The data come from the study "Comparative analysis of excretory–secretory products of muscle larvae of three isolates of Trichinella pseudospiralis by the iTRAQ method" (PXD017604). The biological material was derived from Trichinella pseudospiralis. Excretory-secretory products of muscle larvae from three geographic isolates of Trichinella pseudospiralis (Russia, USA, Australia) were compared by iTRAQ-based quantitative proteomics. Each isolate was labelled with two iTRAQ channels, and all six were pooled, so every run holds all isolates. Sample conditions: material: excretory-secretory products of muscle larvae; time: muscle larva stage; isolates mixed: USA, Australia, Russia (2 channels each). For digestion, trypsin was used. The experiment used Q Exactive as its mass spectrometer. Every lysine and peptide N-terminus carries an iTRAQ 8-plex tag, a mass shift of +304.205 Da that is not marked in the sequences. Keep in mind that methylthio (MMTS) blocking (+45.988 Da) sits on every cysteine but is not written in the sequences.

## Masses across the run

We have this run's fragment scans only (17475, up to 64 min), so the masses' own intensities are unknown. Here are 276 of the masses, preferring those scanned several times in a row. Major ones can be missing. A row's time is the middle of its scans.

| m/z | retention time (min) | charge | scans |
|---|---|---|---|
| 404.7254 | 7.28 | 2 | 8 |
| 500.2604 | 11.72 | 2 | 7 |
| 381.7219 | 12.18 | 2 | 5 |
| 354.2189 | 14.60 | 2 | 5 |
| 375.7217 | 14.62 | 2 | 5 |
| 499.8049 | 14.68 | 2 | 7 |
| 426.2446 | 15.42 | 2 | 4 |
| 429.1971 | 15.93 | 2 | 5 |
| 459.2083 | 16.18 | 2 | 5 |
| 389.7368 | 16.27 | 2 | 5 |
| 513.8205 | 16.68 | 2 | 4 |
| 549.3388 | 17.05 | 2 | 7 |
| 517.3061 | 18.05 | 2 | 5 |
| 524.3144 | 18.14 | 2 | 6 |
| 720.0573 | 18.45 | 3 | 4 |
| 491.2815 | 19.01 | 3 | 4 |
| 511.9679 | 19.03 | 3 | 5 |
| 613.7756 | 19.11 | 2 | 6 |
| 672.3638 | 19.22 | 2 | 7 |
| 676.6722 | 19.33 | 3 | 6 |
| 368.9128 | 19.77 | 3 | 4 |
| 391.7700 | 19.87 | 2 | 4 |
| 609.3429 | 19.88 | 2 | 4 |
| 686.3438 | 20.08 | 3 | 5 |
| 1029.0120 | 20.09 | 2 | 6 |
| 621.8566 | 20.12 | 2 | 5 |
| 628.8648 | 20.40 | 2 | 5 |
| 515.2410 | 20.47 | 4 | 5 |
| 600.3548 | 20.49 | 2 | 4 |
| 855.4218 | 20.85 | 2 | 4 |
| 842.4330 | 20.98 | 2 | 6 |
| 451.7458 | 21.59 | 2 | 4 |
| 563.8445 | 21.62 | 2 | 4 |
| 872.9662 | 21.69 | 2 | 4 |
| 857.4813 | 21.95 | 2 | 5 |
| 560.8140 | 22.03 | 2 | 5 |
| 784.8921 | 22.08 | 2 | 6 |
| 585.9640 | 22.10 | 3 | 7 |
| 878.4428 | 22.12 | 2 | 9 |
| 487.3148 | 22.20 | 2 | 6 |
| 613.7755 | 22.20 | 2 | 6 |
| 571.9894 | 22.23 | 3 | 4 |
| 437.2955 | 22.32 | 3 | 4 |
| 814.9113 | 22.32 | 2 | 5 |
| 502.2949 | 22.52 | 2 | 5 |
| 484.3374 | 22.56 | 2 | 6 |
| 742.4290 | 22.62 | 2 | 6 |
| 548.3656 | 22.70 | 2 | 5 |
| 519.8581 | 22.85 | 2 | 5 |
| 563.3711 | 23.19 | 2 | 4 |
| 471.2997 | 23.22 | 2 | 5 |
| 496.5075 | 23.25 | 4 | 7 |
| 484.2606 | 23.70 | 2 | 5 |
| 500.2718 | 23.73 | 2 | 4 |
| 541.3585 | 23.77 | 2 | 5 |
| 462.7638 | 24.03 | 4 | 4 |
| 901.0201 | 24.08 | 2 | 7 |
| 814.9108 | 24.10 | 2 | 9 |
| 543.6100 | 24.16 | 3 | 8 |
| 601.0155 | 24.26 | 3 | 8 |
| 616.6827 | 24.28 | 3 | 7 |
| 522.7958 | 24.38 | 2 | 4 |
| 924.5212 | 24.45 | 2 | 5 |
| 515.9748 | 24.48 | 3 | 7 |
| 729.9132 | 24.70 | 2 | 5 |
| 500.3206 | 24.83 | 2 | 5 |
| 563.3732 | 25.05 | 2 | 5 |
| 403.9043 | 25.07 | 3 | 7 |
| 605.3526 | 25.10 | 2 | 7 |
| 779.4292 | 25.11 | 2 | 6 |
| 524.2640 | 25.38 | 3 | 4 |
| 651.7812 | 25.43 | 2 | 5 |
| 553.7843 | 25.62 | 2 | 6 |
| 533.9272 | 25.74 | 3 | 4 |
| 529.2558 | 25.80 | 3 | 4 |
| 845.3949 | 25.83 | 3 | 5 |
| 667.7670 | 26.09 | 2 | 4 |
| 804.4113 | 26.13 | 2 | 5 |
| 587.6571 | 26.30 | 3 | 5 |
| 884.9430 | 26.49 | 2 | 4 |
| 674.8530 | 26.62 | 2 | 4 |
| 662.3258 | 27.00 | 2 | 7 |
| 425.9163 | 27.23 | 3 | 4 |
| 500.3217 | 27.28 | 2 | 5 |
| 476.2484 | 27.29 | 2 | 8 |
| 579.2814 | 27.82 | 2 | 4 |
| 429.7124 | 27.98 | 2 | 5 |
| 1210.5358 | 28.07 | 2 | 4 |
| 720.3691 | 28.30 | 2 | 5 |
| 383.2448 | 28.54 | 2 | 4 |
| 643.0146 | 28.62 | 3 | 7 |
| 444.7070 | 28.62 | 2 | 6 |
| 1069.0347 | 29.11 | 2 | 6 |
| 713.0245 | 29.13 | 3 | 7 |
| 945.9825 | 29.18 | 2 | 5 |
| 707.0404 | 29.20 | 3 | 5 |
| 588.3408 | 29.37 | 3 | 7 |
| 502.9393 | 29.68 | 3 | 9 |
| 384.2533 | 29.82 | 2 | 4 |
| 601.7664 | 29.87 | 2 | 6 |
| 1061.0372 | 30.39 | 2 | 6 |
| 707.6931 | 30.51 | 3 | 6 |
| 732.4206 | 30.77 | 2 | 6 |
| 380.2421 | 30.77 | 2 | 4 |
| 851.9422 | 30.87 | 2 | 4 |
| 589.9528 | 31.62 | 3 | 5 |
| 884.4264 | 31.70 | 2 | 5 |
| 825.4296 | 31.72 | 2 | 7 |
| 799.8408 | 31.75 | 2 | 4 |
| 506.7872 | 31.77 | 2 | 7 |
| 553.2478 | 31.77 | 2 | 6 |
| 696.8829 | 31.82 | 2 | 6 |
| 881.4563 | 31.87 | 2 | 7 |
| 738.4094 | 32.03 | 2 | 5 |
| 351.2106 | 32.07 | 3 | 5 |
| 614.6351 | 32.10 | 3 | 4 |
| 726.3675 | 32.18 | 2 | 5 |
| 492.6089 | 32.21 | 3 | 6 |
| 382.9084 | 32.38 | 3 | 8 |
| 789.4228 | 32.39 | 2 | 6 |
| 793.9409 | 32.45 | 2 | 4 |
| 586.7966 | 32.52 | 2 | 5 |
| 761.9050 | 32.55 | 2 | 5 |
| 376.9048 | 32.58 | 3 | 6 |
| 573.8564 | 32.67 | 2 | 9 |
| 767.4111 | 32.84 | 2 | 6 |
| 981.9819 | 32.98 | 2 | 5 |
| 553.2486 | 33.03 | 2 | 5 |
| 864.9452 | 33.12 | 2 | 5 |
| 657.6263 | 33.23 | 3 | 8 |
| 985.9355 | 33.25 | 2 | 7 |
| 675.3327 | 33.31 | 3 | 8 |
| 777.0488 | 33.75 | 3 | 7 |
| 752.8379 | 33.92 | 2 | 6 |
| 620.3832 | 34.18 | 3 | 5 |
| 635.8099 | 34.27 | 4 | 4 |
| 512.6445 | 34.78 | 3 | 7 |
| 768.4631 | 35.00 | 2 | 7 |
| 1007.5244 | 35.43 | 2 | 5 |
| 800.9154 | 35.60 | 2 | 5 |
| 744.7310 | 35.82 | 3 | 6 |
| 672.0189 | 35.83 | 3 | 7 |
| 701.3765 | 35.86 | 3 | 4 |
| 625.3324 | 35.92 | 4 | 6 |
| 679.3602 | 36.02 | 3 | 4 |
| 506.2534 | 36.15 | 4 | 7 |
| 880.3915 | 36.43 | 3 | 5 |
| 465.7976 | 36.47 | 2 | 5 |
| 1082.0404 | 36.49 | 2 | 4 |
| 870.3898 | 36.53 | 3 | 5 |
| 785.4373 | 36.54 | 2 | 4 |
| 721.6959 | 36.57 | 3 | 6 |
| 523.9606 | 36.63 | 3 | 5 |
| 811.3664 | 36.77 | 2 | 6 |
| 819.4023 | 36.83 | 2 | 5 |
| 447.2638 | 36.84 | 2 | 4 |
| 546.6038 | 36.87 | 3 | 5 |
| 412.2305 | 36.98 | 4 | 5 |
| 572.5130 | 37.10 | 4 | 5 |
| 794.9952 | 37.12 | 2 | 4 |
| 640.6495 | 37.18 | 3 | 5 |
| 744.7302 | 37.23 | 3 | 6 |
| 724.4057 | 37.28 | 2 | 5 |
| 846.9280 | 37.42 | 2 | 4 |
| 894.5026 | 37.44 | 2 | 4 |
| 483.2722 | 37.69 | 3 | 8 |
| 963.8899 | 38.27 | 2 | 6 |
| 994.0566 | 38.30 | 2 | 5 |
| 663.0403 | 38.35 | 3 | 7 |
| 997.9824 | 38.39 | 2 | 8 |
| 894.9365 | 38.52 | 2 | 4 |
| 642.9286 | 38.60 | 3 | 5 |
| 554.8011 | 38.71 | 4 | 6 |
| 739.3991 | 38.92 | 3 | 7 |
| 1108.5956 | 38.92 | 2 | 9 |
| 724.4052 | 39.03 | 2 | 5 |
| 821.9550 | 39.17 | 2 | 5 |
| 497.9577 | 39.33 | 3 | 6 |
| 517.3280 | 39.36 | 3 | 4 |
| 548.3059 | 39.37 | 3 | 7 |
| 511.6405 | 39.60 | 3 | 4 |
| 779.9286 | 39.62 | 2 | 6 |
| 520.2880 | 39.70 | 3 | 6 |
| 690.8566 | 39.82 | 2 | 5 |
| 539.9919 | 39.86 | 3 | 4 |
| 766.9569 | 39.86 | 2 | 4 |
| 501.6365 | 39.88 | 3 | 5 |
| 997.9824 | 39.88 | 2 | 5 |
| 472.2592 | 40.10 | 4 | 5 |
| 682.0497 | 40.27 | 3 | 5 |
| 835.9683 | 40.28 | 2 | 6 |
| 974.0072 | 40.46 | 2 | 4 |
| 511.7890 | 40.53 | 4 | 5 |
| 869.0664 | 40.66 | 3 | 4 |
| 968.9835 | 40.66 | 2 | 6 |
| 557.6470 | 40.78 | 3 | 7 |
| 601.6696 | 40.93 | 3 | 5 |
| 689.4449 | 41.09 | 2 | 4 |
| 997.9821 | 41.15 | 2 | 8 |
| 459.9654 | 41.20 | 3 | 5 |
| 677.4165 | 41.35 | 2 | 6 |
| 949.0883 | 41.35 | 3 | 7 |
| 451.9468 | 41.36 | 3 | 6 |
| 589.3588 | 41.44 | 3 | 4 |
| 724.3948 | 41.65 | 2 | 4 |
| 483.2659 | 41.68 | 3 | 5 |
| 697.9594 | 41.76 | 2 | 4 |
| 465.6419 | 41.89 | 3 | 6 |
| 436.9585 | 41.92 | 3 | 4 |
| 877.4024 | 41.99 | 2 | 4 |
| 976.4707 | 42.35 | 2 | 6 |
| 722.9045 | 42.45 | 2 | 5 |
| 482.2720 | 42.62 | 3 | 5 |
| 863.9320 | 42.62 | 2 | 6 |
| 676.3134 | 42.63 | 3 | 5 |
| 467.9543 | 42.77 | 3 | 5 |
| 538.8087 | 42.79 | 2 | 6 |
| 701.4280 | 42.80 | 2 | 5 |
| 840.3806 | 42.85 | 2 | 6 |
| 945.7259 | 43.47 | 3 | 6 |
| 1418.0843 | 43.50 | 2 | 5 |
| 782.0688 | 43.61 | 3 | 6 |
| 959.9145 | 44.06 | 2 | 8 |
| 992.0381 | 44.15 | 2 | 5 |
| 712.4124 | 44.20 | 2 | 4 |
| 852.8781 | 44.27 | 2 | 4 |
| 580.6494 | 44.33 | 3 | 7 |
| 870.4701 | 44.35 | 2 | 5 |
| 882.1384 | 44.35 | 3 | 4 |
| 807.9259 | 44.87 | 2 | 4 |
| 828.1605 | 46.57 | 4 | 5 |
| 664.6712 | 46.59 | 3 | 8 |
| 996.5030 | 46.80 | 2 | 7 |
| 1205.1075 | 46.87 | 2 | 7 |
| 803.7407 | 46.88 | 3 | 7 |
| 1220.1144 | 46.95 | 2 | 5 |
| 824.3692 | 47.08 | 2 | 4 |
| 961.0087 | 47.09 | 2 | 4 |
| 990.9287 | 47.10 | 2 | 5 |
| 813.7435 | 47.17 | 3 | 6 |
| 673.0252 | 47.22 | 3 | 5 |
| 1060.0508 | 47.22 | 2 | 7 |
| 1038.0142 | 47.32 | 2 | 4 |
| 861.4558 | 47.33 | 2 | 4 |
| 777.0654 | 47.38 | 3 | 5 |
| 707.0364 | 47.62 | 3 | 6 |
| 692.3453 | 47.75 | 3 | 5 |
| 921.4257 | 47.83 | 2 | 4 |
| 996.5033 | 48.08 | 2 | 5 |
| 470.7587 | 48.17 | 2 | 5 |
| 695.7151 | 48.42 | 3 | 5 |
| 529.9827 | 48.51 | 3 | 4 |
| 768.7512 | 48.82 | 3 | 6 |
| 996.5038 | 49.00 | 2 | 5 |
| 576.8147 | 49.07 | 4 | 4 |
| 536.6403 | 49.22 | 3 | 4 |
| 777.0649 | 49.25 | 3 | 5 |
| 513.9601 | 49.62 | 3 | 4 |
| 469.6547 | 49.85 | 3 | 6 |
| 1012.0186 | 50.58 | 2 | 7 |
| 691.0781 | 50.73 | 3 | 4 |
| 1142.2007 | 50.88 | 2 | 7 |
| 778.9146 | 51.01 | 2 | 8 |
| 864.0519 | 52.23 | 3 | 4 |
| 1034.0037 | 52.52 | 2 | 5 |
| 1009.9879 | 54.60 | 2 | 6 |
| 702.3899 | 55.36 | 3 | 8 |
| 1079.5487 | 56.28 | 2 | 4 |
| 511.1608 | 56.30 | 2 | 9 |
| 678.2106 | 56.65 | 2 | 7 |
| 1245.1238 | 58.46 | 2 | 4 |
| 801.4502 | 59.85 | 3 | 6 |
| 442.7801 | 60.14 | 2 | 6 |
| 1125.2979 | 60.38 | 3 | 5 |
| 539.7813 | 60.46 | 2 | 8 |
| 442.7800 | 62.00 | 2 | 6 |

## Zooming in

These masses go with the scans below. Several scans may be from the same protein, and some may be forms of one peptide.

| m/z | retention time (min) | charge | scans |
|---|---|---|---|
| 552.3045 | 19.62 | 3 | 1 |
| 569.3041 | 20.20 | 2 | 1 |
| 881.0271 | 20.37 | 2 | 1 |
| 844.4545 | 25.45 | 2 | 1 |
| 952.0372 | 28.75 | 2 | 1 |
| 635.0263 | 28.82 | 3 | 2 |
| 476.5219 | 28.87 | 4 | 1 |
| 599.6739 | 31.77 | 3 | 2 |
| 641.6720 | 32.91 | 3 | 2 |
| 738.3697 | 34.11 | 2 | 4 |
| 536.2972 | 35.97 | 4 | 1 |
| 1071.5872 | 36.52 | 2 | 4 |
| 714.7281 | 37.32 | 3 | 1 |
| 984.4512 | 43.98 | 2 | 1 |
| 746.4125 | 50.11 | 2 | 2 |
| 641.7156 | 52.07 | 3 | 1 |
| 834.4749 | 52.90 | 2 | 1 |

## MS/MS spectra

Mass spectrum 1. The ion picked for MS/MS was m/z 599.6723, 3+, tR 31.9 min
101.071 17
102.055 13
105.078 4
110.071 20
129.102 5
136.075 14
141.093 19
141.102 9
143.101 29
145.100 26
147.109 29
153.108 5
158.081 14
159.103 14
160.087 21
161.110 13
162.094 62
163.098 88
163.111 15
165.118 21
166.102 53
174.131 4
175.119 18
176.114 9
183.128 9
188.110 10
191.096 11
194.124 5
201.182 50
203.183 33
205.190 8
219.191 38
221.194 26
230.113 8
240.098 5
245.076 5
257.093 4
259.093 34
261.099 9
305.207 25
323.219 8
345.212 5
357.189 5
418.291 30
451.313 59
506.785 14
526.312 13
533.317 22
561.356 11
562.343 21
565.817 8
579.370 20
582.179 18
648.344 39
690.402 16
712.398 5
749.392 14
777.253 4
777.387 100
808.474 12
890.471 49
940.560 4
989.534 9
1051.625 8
Marked peaks: 451.31 [y1 +K]; 579.37 [y2 +Q]; 808.47 [y4 +TQ]; 418.29 [b1 +I]; 533.32 [b2 +D]; 648.34 [b3 +D]; 777.39 [b4 +E]; 890.47 [b5 +I]; 989.53 [b6 +V]; 561.36 [y2-H2O]; 562.34 [y2-NH3]; 690.40 [y3-NH3]; 749.39 [a4]; 101.07 [Q immonium]; 102.06 [E immonium]; 305.21 [whole tag]
Best hit: IDDEIVTQQK [probable]

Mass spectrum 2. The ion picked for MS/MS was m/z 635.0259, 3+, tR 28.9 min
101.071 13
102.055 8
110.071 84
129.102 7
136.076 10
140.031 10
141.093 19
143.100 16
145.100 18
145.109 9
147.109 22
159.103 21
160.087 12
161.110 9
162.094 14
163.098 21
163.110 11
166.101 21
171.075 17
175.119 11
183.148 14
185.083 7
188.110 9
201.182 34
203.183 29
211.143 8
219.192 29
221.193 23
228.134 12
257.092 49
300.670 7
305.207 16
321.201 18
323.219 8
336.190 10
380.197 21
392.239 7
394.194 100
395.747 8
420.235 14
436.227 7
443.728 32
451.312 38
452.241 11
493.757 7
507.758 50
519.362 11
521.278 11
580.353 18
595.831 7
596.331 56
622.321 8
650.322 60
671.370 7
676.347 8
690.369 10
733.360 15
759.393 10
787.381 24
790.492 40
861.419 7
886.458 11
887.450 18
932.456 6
Marked peaks: 451.31 [y1 +K]; 580.35 [y2 +E]; 790.49 [y4 +PL]; 395.75 [y4++]; 392.24 [b1 +S]; 521.28 [b2 +E]; 650.32 [b3 +E]; 787.38 [b4 +H]; 394.19 [b4++]; 886.46 [b5 +V]; 443.73 [b5++]; 507.76 [b6++ +Q]; 622.32 [a3]; 101.07 [Q immonium]; 102.06 [E immonium]; 110.07 [H immonium]; 305.21 [whole tag]
Best hit: SEEHVQVPLEK [confident]

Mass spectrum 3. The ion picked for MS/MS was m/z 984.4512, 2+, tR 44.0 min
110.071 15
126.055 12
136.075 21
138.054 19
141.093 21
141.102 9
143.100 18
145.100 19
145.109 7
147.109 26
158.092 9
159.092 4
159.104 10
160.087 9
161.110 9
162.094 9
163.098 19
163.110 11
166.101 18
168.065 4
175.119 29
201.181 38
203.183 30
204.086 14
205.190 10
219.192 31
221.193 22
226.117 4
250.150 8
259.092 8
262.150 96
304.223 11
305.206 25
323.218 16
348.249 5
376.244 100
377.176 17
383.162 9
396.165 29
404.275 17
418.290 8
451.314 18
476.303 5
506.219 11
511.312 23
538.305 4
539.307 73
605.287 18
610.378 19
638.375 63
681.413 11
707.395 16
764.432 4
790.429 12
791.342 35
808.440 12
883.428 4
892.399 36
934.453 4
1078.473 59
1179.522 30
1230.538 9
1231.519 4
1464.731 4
Marked peaks: 175.12 [y1 +R]; 262.15 [y2 +S]; 377.18 [y3 +D]; 506.22 [y4 +E]; 605.29 [y5 +V]; 791.34 [y7 +GE]; 892.40 [y8 +T]; 1078.47 [y9 +W]; 1179.52 [y10 +T]; 376.24 [b1 +A]; 539.31 [b2 +Y]; 638.38 [b3 +V]; 158.09 [y1-NH3]; 348.25 [a1]; 511.31 [a2]; 610.38 [a3]; 136.08 [Y immonium]; 159.09 [W immonium]
Best hit: AYVCTWTGEVEDSR as its M+2 isotope [confident]

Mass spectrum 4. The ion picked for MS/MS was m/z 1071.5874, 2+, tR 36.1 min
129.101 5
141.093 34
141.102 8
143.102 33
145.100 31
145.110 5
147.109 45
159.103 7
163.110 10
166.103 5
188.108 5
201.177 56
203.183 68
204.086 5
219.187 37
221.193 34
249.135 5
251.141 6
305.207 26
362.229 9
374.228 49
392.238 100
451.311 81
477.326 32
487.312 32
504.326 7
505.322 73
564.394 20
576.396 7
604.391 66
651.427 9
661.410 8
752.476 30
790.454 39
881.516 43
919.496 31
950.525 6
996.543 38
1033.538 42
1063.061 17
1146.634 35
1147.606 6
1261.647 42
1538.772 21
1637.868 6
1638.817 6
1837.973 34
Marked peaks: 451.31 [y1 +K]; 564.39 [y2 +L]; 651.43 [y3 +S]; 752.48 [y4 +T]; 881.52 [y5 +E]; 996.54 [y6 +N(deam)]; 1538.77 [y11]; 392.24 [b1 +S]; 505.32 [b2 +I]; 604.39 [b3 +V]; 661.41 [b4 +G]; 790.45 [b5 +E]; 919.50 [b6 +E]; 1033.54 [b7 +N]; 1146.63 [b8 +L]; 1261.65 [b9 +N(deam)]; 487.31 [b2-H2O]; 477.33 [a2]; 576.40 [a3]; 1063.06 [precursor-NH3++]
Best hit: SIVGEENLN(deam)ETSLK [confident]

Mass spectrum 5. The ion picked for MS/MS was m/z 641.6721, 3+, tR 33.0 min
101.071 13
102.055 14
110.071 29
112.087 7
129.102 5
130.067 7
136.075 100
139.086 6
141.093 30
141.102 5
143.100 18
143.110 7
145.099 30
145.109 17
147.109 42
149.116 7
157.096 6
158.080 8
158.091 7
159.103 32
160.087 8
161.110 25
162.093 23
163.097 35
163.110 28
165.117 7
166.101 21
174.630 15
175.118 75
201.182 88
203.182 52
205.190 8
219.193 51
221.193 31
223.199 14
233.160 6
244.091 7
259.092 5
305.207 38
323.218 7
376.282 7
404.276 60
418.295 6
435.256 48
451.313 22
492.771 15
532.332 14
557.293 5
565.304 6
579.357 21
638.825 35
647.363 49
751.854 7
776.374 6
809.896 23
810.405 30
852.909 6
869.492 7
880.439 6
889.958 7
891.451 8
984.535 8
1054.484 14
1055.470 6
Marked peaks: 175.12 [y1 +R]; 435.26 [y4++ +FKD]; 984.54 [y5 +D]; 492.77 [y5++]; 557.29 [y6++ +E]; 638.83 [y7++ +Y]; 404.28 [b1 +V]; 532.33 [b2 +Q]; 647.36 [b3 +D]; 1054.48 [b6 +YED]; 158.09 [y1-NH3]; 751.85 [y9-NH3++]; 376.28 [a1]; 101.07 [Q immonium]; 102.06 [E immonium]; 112.09 [R-NH3 immonium]; 136.08 [Y immonium]
Best hit: VQDYEDFKDR [confident]

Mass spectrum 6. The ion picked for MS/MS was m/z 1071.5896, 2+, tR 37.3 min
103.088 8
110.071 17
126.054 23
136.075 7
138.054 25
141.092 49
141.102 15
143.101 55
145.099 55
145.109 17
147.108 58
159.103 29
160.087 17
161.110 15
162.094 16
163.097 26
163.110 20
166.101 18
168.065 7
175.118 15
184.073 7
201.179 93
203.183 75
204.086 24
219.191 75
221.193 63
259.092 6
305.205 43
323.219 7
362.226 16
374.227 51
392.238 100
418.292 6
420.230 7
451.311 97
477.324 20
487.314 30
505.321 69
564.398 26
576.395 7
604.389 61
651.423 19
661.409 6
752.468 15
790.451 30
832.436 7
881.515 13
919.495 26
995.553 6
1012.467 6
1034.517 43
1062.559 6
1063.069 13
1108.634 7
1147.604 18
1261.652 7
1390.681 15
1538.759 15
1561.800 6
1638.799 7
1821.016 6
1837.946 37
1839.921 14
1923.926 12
The same precursor as scan 4. A modification may sit on another residue here, which would move the fragments between the two sites. Recurring here: that scan's b6, b9, y1, y2, y3, y4, y5 and y11.
Marked peaks: 451.31 [y1 +K]; 564.40 [y2 +L]; 651.42 [y3 +S]; 752.47 [y4 +T]; 881.52 [y5 +E]; 995.55 [y6 +N]; 1108.63 [y7 +L]; 1538.76 [y11]; 392.24 [b1 +S]; 505.32 [b2 +I]; 604.39 [b3 +V]; 661.41 [b4 +G]; 790.45 [b5 +E]; 919.50 [b6 +E]; 1034.52 [b7 +N(deam)]; 1147.60 [b8 +L]; 1261.65 [b9 +N]; 1390.68 [b10 +E]; 487.31 [b2-H2O]; 477.32 [a2]; 576.40 [a3]; 1062.56 [precursor-H2O++]; 1063.07 [precursor-NH3++]
Best hit: SIVGEEN(deam)LNETSLK [confident]

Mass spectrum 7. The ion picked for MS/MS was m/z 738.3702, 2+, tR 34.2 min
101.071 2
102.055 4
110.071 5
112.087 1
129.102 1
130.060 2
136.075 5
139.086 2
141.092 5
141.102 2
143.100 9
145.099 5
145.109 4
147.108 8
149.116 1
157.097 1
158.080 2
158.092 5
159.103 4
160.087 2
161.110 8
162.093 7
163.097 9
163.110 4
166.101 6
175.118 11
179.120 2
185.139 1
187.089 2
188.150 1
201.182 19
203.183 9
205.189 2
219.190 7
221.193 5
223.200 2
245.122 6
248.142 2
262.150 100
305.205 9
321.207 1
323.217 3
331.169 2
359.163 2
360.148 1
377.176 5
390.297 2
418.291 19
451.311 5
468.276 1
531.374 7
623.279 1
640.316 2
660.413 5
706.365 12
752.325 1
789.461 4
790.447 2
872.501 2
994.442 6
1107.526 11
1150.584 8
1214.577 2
Marked peaks: 175.12 [y1 +R]; 262.15 [y2 +S]; 377.18 [y3 +N(deam)]; 418.29 [b1 +L]; 531.37 [b2 +L]; 660.41 [b3 +E]; 789.46 [b4 +E]; 1214.58 [b7 +M(ox)YN(deam)]; 158.09 [y1-NH3]; 245.12 [y2-NH3]; 359.16 [y3-H2O]; 360.15 [y3-NH3]; 994.44 [y8-CH4SO]; 872.50 [b5-CH4SO]; 1150.58 [b7-CH4SO]; 390.30 [a1]; 706.37 [precursor-CH4SO++]; 102.06 [E immonium]; 112.09 [R-NH3 immonium]; 136.08 [Y immonium]
Best hit: LLEEM(ox)YN(deam)SR [probable]

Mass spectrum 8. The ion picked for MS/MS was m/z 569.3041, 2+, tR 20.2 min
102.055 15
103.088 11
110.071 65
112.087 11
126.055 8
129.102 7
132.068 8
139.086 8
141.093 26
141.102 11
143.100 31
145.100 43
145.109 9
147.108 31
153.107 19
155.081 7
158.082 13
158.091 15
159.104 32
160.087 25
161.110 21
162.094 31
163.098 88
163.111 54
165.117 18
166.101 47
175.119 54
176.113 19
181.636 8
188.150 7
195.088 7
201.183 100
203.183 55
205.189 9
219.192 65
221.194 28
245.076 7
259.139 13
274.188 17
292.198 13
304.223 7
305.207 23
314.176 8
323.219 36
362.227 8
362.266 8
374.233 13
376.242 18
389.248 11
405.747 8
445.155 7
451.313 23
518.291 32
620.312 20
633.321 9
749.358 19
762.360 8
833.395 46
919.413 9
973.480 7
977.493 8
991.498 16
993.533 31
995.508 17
Marked peaks: 175.12 [y1 +R]; 389.25 [y3 +IT]; 518.29 [y4 +E]; 633.32 [y5 +D]; 762.36 [y6 +E]; 620.31 [b3 +AED]; 749.36 [b4 +E]; 158.09 [y1-NH3]; 259.14 [y2-NH3]; 102.06 [E immonium]; 112.09 [R-NH3 immonium]
Best hit: AEDEITR [probable]

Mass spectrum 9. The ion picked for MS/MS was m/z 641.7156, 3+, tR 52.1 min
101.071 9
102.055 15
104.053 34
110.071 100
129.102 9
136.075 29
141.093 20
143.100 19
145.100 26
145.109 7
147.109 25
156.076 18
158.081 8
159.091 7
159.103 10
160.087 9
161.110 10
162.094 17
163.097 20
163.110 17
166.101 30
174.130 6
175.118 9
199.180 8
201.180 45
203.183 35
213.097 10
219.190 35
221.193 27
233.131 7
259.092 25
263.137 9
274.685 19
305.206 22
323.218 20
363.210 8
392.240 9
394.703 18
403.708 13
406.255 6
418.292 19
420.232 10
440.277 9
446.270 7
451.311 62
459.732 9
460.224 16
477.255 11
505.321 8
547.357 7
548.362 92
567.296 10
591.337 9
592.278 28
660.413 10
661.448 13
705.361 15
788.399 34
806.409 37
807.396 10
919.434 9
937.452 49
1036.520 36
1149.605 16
Marked peaks: 451.31 [y1 +K]; 548.36 [y2 +P]; 274.69 [y2++]; 661.45 [y3 +L]; 477.26 [b2 +GD]; 592.28 [b3 +D]; 705.36 [b4 +I]; 806.41 [b5 +T]; 937.45 [b6 +M]; 1036.52 [b7 +V]; 1149.61 [b8 +L]; 788.40 [b5-H2O]; 919.43 [b6-H2O]; 104.05 [M immonium]
Best hit: GDDITMVLILPK [confident]

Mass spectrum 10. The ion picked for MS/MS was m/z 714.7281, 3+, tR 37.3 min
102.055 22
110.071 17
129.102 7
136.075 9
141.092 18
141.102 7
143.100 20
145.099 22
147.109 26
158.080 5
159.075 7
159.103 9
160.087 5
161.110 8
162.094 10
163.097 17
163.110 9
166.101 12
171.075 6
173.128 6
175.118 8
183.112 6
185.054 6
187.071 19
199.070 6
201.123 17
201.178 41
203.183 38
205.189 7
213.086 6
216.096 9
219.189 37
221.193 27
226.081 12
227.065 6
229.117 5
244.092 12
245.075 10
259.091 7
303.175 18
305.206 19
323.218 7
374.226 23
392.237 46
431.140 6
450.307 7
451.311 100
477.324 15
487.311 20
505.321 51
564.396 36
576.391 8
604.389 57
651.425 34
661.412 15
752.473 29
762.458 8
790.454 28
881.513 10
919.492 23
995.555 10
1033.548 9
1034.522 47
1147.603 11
The same neutral mass as scan 6, at another charge and at about the same time. Shared peaks include that scan's b7, b8, y1, y2, y3, y4, y5 and y6.
Marked peaks: 451.31 [y1 +K]; 564.40 [y2 +L]; 651.43 [y3 +S]; 752.47 [y4 +T]; 881.51 [y5 +E]; 995.56 [y6 +N]; 392.24 [b1 +S]; 505.32 [b2 +I]; 604.39 [b3 +V]; 661.41 [b4 +G]; 790.45 [b5 +E]; 919.49 [b6 +E]; 1034.52 [b7 +N(deam)]; 1147.60 [b8 +L]; 487.31 [b2-H2O]; 477.32 [a2]; 576.39 [a3]; 762.46 [a5]; 159.08 [int(GE-CO)]; 173.13 [int(SL-CO)]; 183.11 [int(SL-H2O)]; 187.07 [int(GE)]; 201.12 [int(SL)]; 227.07 [int(EN(deam)-H2O)]; 229.12 [int(N(deam)L)]; 245.08 [int(EN(deam))]; 259.09 [int(EE)]; 102.06 [E immonium]
Best hit: SIVGEEN(deam)LNETSLK [confident]

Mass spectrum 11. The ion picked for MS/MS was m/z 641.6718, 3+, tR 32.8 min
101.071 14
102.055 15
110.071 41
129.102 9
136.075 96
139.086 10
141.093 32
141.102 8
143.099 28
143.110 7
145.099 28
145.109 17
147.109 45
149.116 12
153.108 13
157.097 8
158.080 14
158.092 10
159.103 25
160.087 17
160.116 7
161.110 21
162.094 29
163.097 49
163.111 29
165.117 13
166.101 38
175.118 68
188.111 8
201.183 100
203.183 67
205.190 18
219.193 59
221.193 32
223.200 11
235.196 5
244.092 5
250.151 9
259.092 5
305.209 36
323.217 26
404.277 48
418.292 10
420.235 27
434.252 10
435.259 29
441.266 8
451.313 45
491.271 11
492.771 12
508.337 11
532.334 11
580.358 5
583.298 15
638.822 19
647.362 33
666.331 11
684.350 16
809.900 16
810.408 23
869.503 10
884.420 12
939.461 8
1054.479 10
Same precursor as scan 5 and at about the same time. Recurring here: scan 5's b1, b2, b3, b6, y1, y4++, y5++ and y7++.
Marked peaks: 175.12 [y1 +R]; 869.50 [y4 +FKD]; 435.26 [y4++]; 492.77 [y5++ +D]; 638.82 [y7++ +YE]; 404.28 [b1 +V]; 532.33 [b2 +Q]; 647.36 [b3 +D]; 810.41 [b4 +Y]; 939.46 [b5 +E]; 1054.48 [b6 +D]; 158.09 [y1-NH3]; 101.07 [Q immonium]; 102.06 [E immonium]; 136.08 [Y immonium]; 305.21 [whole tag]
Best hit: VQDYEDFKDR [confident]

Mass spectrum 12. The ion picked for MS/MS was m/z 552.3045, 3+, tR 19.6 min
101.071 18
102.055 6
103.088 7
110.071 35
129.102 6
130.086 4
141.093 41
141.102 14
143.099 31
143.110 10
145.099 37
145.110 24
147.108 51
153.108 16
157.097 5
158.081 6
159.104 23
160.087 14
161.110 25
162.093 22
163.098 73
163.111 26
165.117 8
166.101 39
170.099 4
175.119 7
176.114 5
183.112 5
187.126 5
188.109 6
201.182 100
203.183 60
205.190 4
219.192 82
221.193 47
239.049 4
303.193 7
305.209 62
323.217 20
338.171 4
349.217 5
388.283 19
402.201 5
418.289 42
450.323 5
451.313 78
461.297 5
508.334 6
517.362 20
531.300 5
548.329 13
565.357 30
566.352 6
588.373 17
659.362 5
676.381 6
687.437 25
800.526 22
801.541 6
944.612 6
Marked peaks: -
Best hit: unidentified

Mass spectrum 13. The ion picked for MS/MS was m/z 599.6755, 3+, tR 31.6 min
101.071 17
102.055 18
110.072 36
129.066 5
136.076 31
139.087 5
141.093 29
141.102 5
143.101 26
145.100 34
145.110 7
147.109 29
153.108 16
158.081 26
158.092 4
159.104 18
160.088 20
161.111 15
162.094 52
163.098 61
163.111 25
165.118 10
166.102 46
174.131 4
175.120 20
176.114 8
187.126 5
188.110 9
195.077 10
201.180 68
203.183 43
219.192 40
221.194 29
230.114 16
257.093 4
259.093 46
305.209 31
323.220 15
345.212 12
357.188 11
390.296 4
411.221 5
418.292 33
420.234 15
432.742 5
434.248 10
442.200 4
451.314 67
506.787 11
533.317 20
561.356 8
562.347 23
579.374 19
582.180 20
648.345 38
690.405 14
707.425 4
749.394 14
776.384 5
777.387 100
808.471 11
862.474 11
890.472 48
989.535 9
Same precursor as scan 1 and at about the same time. Recurring here: scan 1's b2, b3, b4, b5, b6, y1, y2 and y4.
Marked peaks: 451.31 [y1 +K]; 579.37 [y2 +Q]; 707.43 [y3 +Q]; 808.47 [y4 +T]; 418.29 [b1 +I]; 533.32 [b2 +D]; 648.35 [b3 +D]; 777.39 [b4 +E]; 890.47 [b5 +I]; 989.54 [b6 +V]; 562.35 [y2-NH3]; 690.41 [y3-NH3]; 390.30 [a1]; 749.39 [a4]; 862.47 [a5]; 101.07 [Q immonium]; 102.06 [E immonium]; 305.21 [whole tag]
Best hit: IDDEIVTQQK [confident]

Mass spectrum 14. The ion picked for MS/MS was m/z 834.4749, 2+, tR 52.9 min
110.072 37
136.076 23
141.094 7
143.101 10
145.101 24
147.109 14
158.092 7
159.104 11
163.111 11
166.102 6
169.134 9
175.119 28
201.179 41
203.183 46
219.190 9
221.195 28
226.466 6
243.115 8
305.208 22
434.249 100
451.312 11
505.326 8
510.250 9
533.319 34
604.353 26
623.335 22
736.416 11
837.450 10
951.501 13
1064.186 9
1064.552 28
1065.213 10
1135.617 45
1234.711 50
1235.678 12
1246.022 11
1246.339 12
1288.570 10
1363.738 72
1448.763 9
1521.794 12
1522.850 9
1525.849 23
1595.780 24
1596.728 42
Marked peaks: 175.12 [y1 +R]; 510.25 [y4 +FMG]; 623.34 [y5 +I]; 736.42 [y6 +I]; 837.45 [y7 +T]; 951.50 [y8 +N]; 1135.62 [y10 +AL]; 1234.71 [y11 +V]; 434.25 [b1 +E]; 533.32 [b2 +V]; 604.35 [b3 +A]; 158.09 [y1-NH3]; 505.33 [a2]; 305.21 [whole tag]
Best hit: EVALNTIIFMGR [confident]

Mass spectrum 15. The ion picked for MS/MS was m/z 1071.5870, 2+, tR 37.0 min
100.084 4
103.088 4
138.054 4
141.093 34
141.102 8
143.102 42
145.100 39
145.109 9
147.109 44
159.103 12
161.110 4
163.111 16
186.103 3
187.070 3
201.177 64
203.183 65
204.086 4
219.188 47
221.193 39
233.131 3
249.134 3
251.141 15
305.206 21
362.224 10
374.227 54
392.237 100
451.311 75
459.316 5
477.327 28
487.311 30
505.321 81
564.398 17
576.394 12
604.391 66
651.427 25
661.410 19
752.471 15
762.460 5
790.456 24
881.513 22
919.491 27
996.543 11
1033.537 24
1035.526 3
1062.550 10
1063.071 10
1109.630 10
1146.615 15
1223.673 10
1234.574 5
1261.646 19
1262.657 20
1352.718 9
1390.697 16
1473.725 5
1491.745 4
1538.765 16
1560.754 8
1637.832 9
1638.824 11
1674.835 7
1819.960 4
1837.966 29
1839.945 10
The same precursor as scan 4. Recurring here: that scan's b9, y1, y2, y3, y4, y5, y6 and y11.
Marked peaks: 451.31 [y1 +K]; 564.40 [y2 +L]; 651.43 [y3 +S]; 752.47 [y4 +T]; 881.51 [y5 +E]; 996.54 [y6 +N(deam)]; 1109.63 [y7 +L]; 1223.67 [y8 +N]; 1352.72 [y9 +E]; 1538.77 [y11 +GE]; 1637.83 [y12 +V]; 392.24 [b1 +S]; 505.32 [b2 +I]; 604.39 [b3 +V]; 661.41 [b4 +G]; 790.46 [b5 +E]; 919.49 [b6 +E]; 1033.54 [b7 +N]; 1146.62 [b8 +L]; 1261.65 [b9 +N(deam)]; 1390.70 [b10 +E]; 1491.75 [b11 +T]; 487.31 [b2-H2O]; 1473.73 [b11-H2O]; 1560.75 [b12-H2O]; 1674.84 [b13-NH3]; 477.33 [a2]; 576.39 [a3]; 762.46 [a5]; 1063.07 [precursor-NH3++]; 187.07 [int(GE)]; 1262.66 [b9 M+1]; 1638.82 [y12 M+1]
Best hit: SIVGEENLN(deam)ETSLK [confident]

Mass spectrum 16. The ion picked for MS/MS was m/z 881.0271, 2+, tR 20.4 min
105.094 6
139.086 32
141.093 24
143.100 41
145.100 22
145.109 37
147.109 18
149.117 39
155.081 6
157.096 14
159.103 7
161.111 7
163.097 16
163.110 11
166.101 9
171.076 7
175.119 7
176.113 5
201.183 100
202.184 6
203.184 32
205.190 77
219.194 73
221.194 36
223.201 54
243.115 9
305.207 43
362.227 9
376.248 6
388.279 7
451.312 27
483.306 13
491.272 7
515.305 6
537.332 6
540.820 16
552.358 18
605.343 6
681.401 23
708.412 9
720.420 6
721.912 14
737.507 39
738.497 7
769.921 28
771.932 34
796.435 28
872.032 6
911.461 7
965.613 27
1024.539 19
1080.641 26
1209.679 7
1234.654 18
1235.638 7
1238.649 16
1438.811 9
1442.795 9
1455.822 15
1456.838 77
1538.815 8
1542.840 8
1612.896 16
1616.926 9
Marked peaks: 451.31 [y1 +K]; 552.36 [y2 +T]; 681.40 [y3 +E]; 796.44 [y4 +N(deam)]; 911.46 [y5 +D]; 1024.54 [y6 +I]; 737.51 [b1 +K]; 965.61 [b3 +ID]; 1080.64 [b4 +N(deam)]; 540.82 [b4++]; 1209.68 [b5 +E]; 605.34 [b5++]; 305.21 [whole tag]
Best hit: KIDN(deam)ETK [confident]

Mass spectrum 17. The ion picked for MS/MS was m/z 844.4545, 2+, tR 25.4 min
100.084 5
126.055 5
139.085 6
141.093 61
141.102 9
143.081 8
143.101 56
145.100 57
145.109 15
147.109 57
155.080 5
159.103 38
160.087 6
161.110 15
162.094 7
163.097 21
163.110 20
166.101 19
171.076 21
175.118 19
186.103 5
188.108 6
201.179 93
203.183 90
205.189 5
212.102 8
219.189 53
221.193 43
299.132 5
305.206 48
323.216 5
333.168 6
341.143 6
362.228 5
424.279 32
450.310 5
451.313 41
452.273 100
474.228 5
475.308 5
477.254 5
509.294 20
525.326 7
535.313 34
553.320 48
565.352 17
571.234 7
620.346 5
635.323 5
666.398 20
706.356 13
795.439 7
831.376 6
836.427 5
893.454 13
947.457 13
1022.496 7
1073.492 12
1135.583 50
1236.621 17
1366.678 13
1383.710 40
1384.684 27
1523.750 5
Marked peaks: 451.31 [y1 +K]; 565.35 [y2 +N]; 666.40 [y3 +T]; 795.44 [y4 +E]; 1135.58 [y7 +PNE]; 1236.62 [y8 +T]; 452.27 [b1 +F]; 553.32 [b2 +T]; 893.45 [b5 +PNE]; 1022.50 [b6 +E]; 535.31 [b2-H2O]; 424.28 [a1]; 525.33 [a2]; 341.14 [int(PNE)]; 305.21 [whole tag]
Best hit: FTPNEETNK [confident]

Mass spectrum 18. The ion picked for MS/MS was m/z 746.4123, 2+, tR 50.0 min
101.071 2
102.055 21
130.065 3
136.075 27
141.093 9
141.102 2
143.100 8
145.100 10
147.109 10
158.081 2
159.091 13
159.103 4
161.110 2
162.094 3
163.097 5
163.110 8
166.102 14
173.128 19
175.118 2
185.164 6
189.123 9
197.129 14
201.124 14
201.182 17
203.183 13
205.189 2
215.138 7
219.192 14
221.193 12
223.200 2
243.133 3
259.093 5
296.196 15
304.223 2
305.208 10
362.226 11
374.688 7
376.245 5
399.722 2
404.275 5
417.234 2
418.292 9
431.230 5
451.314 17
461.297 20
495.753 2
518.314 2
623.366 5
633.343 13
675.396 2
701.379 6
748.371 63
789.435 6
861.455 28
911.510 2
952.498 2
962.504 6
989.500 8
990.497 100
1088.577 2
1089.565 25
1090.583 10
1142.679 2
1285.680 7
Marked peaks: 189.12 [y2 +VA]; 362.23 [b1 +G]; 461.30 [b2 +V]; 518.31 [b3 +G]; 633.34 [b4 +D]; 748.37 [b5 +D]; 861.46 [b6 +L]; 990.50 [b7 +E]; 1089.57 [b8 +V]; 1285.68 [b10-H2O]; 962.50 [a7]; 102.06 [E immonium]; 305.21 [whole tag]
Best hit: GVGDDLEVLTVA [confident]

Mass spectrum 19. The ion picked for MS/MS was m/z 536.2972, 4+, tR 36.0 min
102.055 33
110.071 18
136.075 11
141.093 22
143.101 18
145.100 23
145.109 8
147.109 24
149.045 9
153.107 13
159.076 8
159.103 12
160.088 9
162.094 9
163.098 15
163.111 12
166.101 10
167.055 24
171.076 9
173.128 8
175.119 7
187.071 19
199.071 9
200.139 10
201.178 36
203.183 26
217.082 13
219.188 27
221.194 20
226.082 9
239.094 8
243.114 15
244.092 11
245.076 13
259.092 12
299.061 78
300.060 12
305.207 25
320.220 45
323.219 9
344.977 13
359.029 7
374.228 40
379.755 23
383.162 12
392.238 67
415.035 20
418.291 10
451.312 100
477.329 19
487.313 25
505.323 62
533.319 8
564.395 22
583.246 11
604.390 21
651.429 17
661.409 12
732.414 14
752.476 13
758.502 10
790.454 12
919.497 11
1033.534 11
Same neutral mass as scan 15, in a different charge state. The peaks in common include scan 15's b4, b5, b6, b7, y1, y2, y3 and y4.
Marked peaks: 451.31 [y1 +K]; 564.40 [y2 +L]; 651.43 [y3 +S]; 752.48 [y4 +T]; 392.24 [b1 +S]; 505.32 [b2 +I]; 604.39 [b3 +V]; 661.41 [b4 +G]; 790.45 [b5 +E]; 919.50 [b6 +E]; 1033.53 [b7 +N]; 487.31 [b2-H2O]; 477.33 [a2]; 102.06 [E immonium]; 305.21 [whole tag]
Best hit: SIVGEENLN(deam)ETSLK [likely]

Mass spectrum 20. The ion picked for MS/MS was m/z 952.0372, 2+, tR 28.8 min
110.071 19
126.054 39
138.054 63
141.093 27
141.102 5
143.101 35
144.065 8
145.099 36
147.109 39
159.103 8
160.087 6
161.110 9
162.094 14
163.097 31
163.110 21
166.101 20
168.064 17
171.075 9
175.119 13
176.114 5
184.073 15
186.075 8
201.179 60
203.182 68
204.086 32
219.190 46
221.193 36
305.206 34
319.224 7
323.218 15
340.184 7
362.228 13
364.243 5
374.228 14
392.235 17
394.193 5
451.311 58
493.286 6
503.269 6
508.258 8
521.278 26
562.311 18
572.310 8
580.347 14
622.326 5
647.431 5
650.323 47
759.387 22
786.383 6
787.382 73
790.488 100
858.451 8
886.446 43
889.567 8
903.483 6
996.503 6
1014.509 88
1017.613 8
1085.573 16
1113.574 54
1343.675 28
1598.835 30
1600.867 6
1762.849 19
Same neutral mass as scan 2, at another charge and at about the same time. The peaks in common include scan 2's b1, b2, b3, b4, b5, y1, y2 and y4.
Marked peaks: 451.31 [y1 +K]; 580.35 [y2 +E]; 790.49 [y4 +PL]; 889.57 [y5 +V]; 1017.61 [y6 +Q]; 392.24 [b1 +S]; 521.28 [b2 +E]; 650.32 [b3 +E]; 787.38 [b4 +H]; 886.45 [b5 +V]; 1014.51 [b6 +Q]; 1113.57 [b7 +V]; 503.27 [b2-H2O]; 996.50 [b6-H2O]; 364.24 [a1]; 493.29 [a2]; 622.33 [a3]; 759.39 [a4]; 858.45 [a5]; 1085.57 [a7]; 340.18 [int(PLE)]; 110.07 [H immonium]
Best hit: SEEHVQVPLEK [confident]

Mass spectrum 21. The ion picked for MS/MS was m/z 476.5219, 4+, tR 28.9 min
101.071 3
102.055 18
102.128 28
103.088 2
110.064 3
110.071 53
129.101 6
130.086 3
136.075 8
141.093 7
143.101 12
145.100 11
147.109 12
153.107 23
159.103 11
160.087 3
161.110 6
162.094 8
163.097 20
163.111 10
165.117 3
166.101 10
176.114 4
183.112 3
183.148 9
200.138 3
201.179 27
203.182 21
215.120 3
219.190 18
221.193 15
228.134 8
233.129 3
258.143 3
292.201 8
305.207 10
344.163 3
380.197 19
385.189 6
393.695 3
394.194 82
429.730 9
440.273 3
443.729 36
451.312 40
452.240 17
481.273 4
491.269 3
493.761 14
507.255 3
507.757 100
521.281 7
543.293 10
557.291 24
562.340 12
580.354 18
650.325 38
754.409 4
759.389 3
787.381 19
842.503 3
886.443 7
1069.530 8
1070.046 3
The same neutral mass as scan 20, at another charge and at about the same time. Shared peaks include that scan's b2, b3, b4, b5, y1 and y2.
Marked peaks: 451.31 [y1 +K]; 580.35 [y2 +E]; 521.28 [b2 +SE]; 650.33 [b3 +E]; 787.38 [b4 +H]; 394.19 [b4++]; 886.44 [b5 +V]; 443.73 [b5++]; 507.76 [b6++ +Q]; 557.29 [b7++ +V]; 562.34 [y2-H2O]; 385.19 [b4-H2O++]; 759.39 [a4]; 200.14 [int(VQ-CO)]; 228.13 [int(VQ)]; 101.07 [Q immonium]; 102.06 [E immonium]; 110.07 [H immonium]; 305.21 [whole tag]
Best hit: SEEHVQVPLEK [confident]

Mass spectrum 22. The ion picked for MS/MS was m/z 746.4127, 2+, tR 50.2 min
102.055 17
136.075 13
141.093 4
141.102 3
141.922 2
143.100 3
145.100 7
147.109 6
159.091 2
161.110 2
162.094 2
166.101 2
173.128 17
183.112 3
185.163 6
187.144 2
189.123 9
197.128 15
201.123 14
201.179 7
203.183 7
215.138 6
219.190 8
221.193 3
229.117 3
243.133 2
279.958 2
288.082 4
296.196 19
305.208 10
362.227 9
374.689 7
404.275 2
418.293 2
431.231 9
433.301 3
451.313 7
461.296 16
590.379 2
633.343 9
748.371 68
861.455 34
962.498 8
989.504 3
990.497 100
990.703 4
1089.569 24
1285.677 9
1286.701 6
The same precursor as scan 18 and at about the same time. Recurring here: that scan's b1, b2, b4, b5, b6, b7, b8 and y2.
Marked peaks: 189.12 [y2 +VA]; 362.23 [b1 +G]; 461.30 [b2 +V]; 633.34 [b4 +GD]; 748.37 [b5 +D]; 861.46 [b6 +L]; 990.50 [b7 +E]; 1089.57 [b8 +V]; 1285.68 [b10-H2O]; 433.30 [a2]; 962.50 [a7]; 173.13 [int(TV-CO)]; 183.11 [int(TV-H2O)]; 187.14 [int(LT-CO)]; 197.13 [int(LT-H2O)]; 201.12 [int(TV)]; 215.14 [int(LT)]; 229.12 [int(DL)]; 243.13 [int(LE)]; 288.08 [int(GDD)]; 102.06 [E immonium]; 305.21 [whole tag]
Best hit: GVGDDLEVLTVA [confident]

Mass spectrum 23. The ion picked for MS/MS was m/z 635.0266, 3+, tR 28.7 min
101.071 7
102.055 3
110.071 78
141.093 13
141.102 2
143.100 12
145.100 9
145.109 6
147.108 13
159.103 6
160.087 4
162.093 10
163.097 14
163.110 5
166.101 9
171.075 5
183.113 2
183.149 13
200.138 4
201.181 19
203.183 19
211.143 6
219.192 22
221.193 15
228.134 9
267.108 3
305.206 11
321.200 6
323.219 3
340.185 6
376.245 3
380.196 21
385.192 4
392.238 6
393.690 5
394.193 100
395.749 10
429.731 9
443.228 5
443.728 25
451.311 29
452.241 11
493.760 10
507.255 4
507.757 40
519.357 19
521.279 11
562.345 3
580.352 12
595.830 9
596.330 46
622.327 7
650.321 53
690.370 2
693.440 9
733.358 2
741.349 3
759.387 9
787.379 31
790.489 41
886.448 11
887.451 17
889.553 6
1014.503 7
Same neutral mass as scan 21, at another charge and at about the same time. Shared peaks include that scan's b3, b4, b4++, b5, b5++, b6++, y1 and y2.
Marked peaks: 451.31 [y1 +K]; 580.35 [y2 +E]; 693.44 [y3 +L]; 790.49 [y4 +P]; 395.75 [y4++]; 889.55 [y5 +V]; 392.24 [b1 +S]; 521.28 [b2 +E]; 650.32 [b3 +E]; 787.38 [b4 +H]; 394.19 [b4++]; 886.45 [b5 +V]; 443.73 [b5++]; 1014.50 [b6 +Q]; 507.76 [b6++]; 562.35 [y2-H2O]; 385.19 [b4-H2O++]; 622.33 [a3]; 759.39 [a4]; 183.15 [int(PL-CO)]; 200.14 [int(VQ-CO)]; 211.14 [int(PL)]; 228.13 [int(VQ)]; 267.11 [int(EH)]; 340.19 [int(PLE)]; 101.07 [Q immonium]; 102.06 [E immonium]; 110.07 [H immonium]
Best hit: SEEHVQVPLEK [confident]

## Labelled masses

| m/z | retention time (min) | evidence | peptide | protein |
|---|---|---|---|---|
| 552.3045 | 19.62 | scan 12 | not assigned | - |
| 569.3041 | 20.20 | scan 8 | AEDEITR | Nudt9 |
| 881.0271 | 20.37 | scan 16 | KIDN(deam)ETK | Nudt9 |
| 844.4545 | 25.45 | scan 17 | FTPNEETNK | Nudt9 |
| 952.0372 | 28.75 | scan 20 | SEEHVQVPLEK | Nudt9 |
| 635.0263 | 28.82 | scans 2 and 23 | SEEHVQVPLEK | Nudt9 |
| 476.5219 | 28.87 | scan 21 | SEEHVQVPLEK | Nudt9 |
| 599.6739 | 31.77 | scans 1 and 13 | IDDEIVTQQK | Nudt9 |
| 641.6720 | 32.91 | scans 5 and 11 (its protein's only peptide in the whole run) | VQDYEDFKDR | Txn2 (rests on one peptide) |
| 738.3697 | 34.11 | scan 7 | LLEEM(ox)YN(deam)SR | Nudt9 |
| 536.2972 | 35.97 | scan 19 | SIVGEENLN(deam)ETSLK (uncertain) | Nudt9, if the peptide is right |
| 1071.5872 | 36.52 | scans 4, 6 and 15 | SIVGEENLN(deam)ETSLK | Nudt9 |
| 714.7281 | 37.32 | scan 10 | SIVGEEN(deam)LNETSLK | Nudt9 |
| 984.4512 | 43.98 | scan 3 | AYVCTWTGEVEDSR as its M+2 isotope | Nudt9 |
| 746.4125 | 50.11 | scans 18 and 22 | GVGDDLEVLTVA | Nudt9 |
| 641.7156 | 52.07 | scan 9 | GDDITMVLILPK | SERPINC1 of Bos taurus, a contaminant |
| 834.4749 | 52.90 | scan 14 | EVALNTIIFMGR | SERPINC1 of Bos taurus, a contaminant |

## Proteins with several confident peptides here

- Scans 1, 2, 3, 4, 6, 7, 8, 10, 13, 15, 16, 17, 18, 20, 21, 22 and 23: 9 peptides of ADP-ribose pyrophosphatase, mitochondrial (Nudt9, A0A0V1F0D3). These scans cover residues 34-43, 70-80, 154-167, 238-246, 304-315, 340-355, 420-426 and 435-448 of its 515 residues. Scan 19 may belong here too.
- Scans 9 and 14: 2 peptides of Antithrombin-III (SERPINC1, P41361, Bos taurus), a common contaminant. These scans cover residues 309-320 and 447-458 of its 465 residues.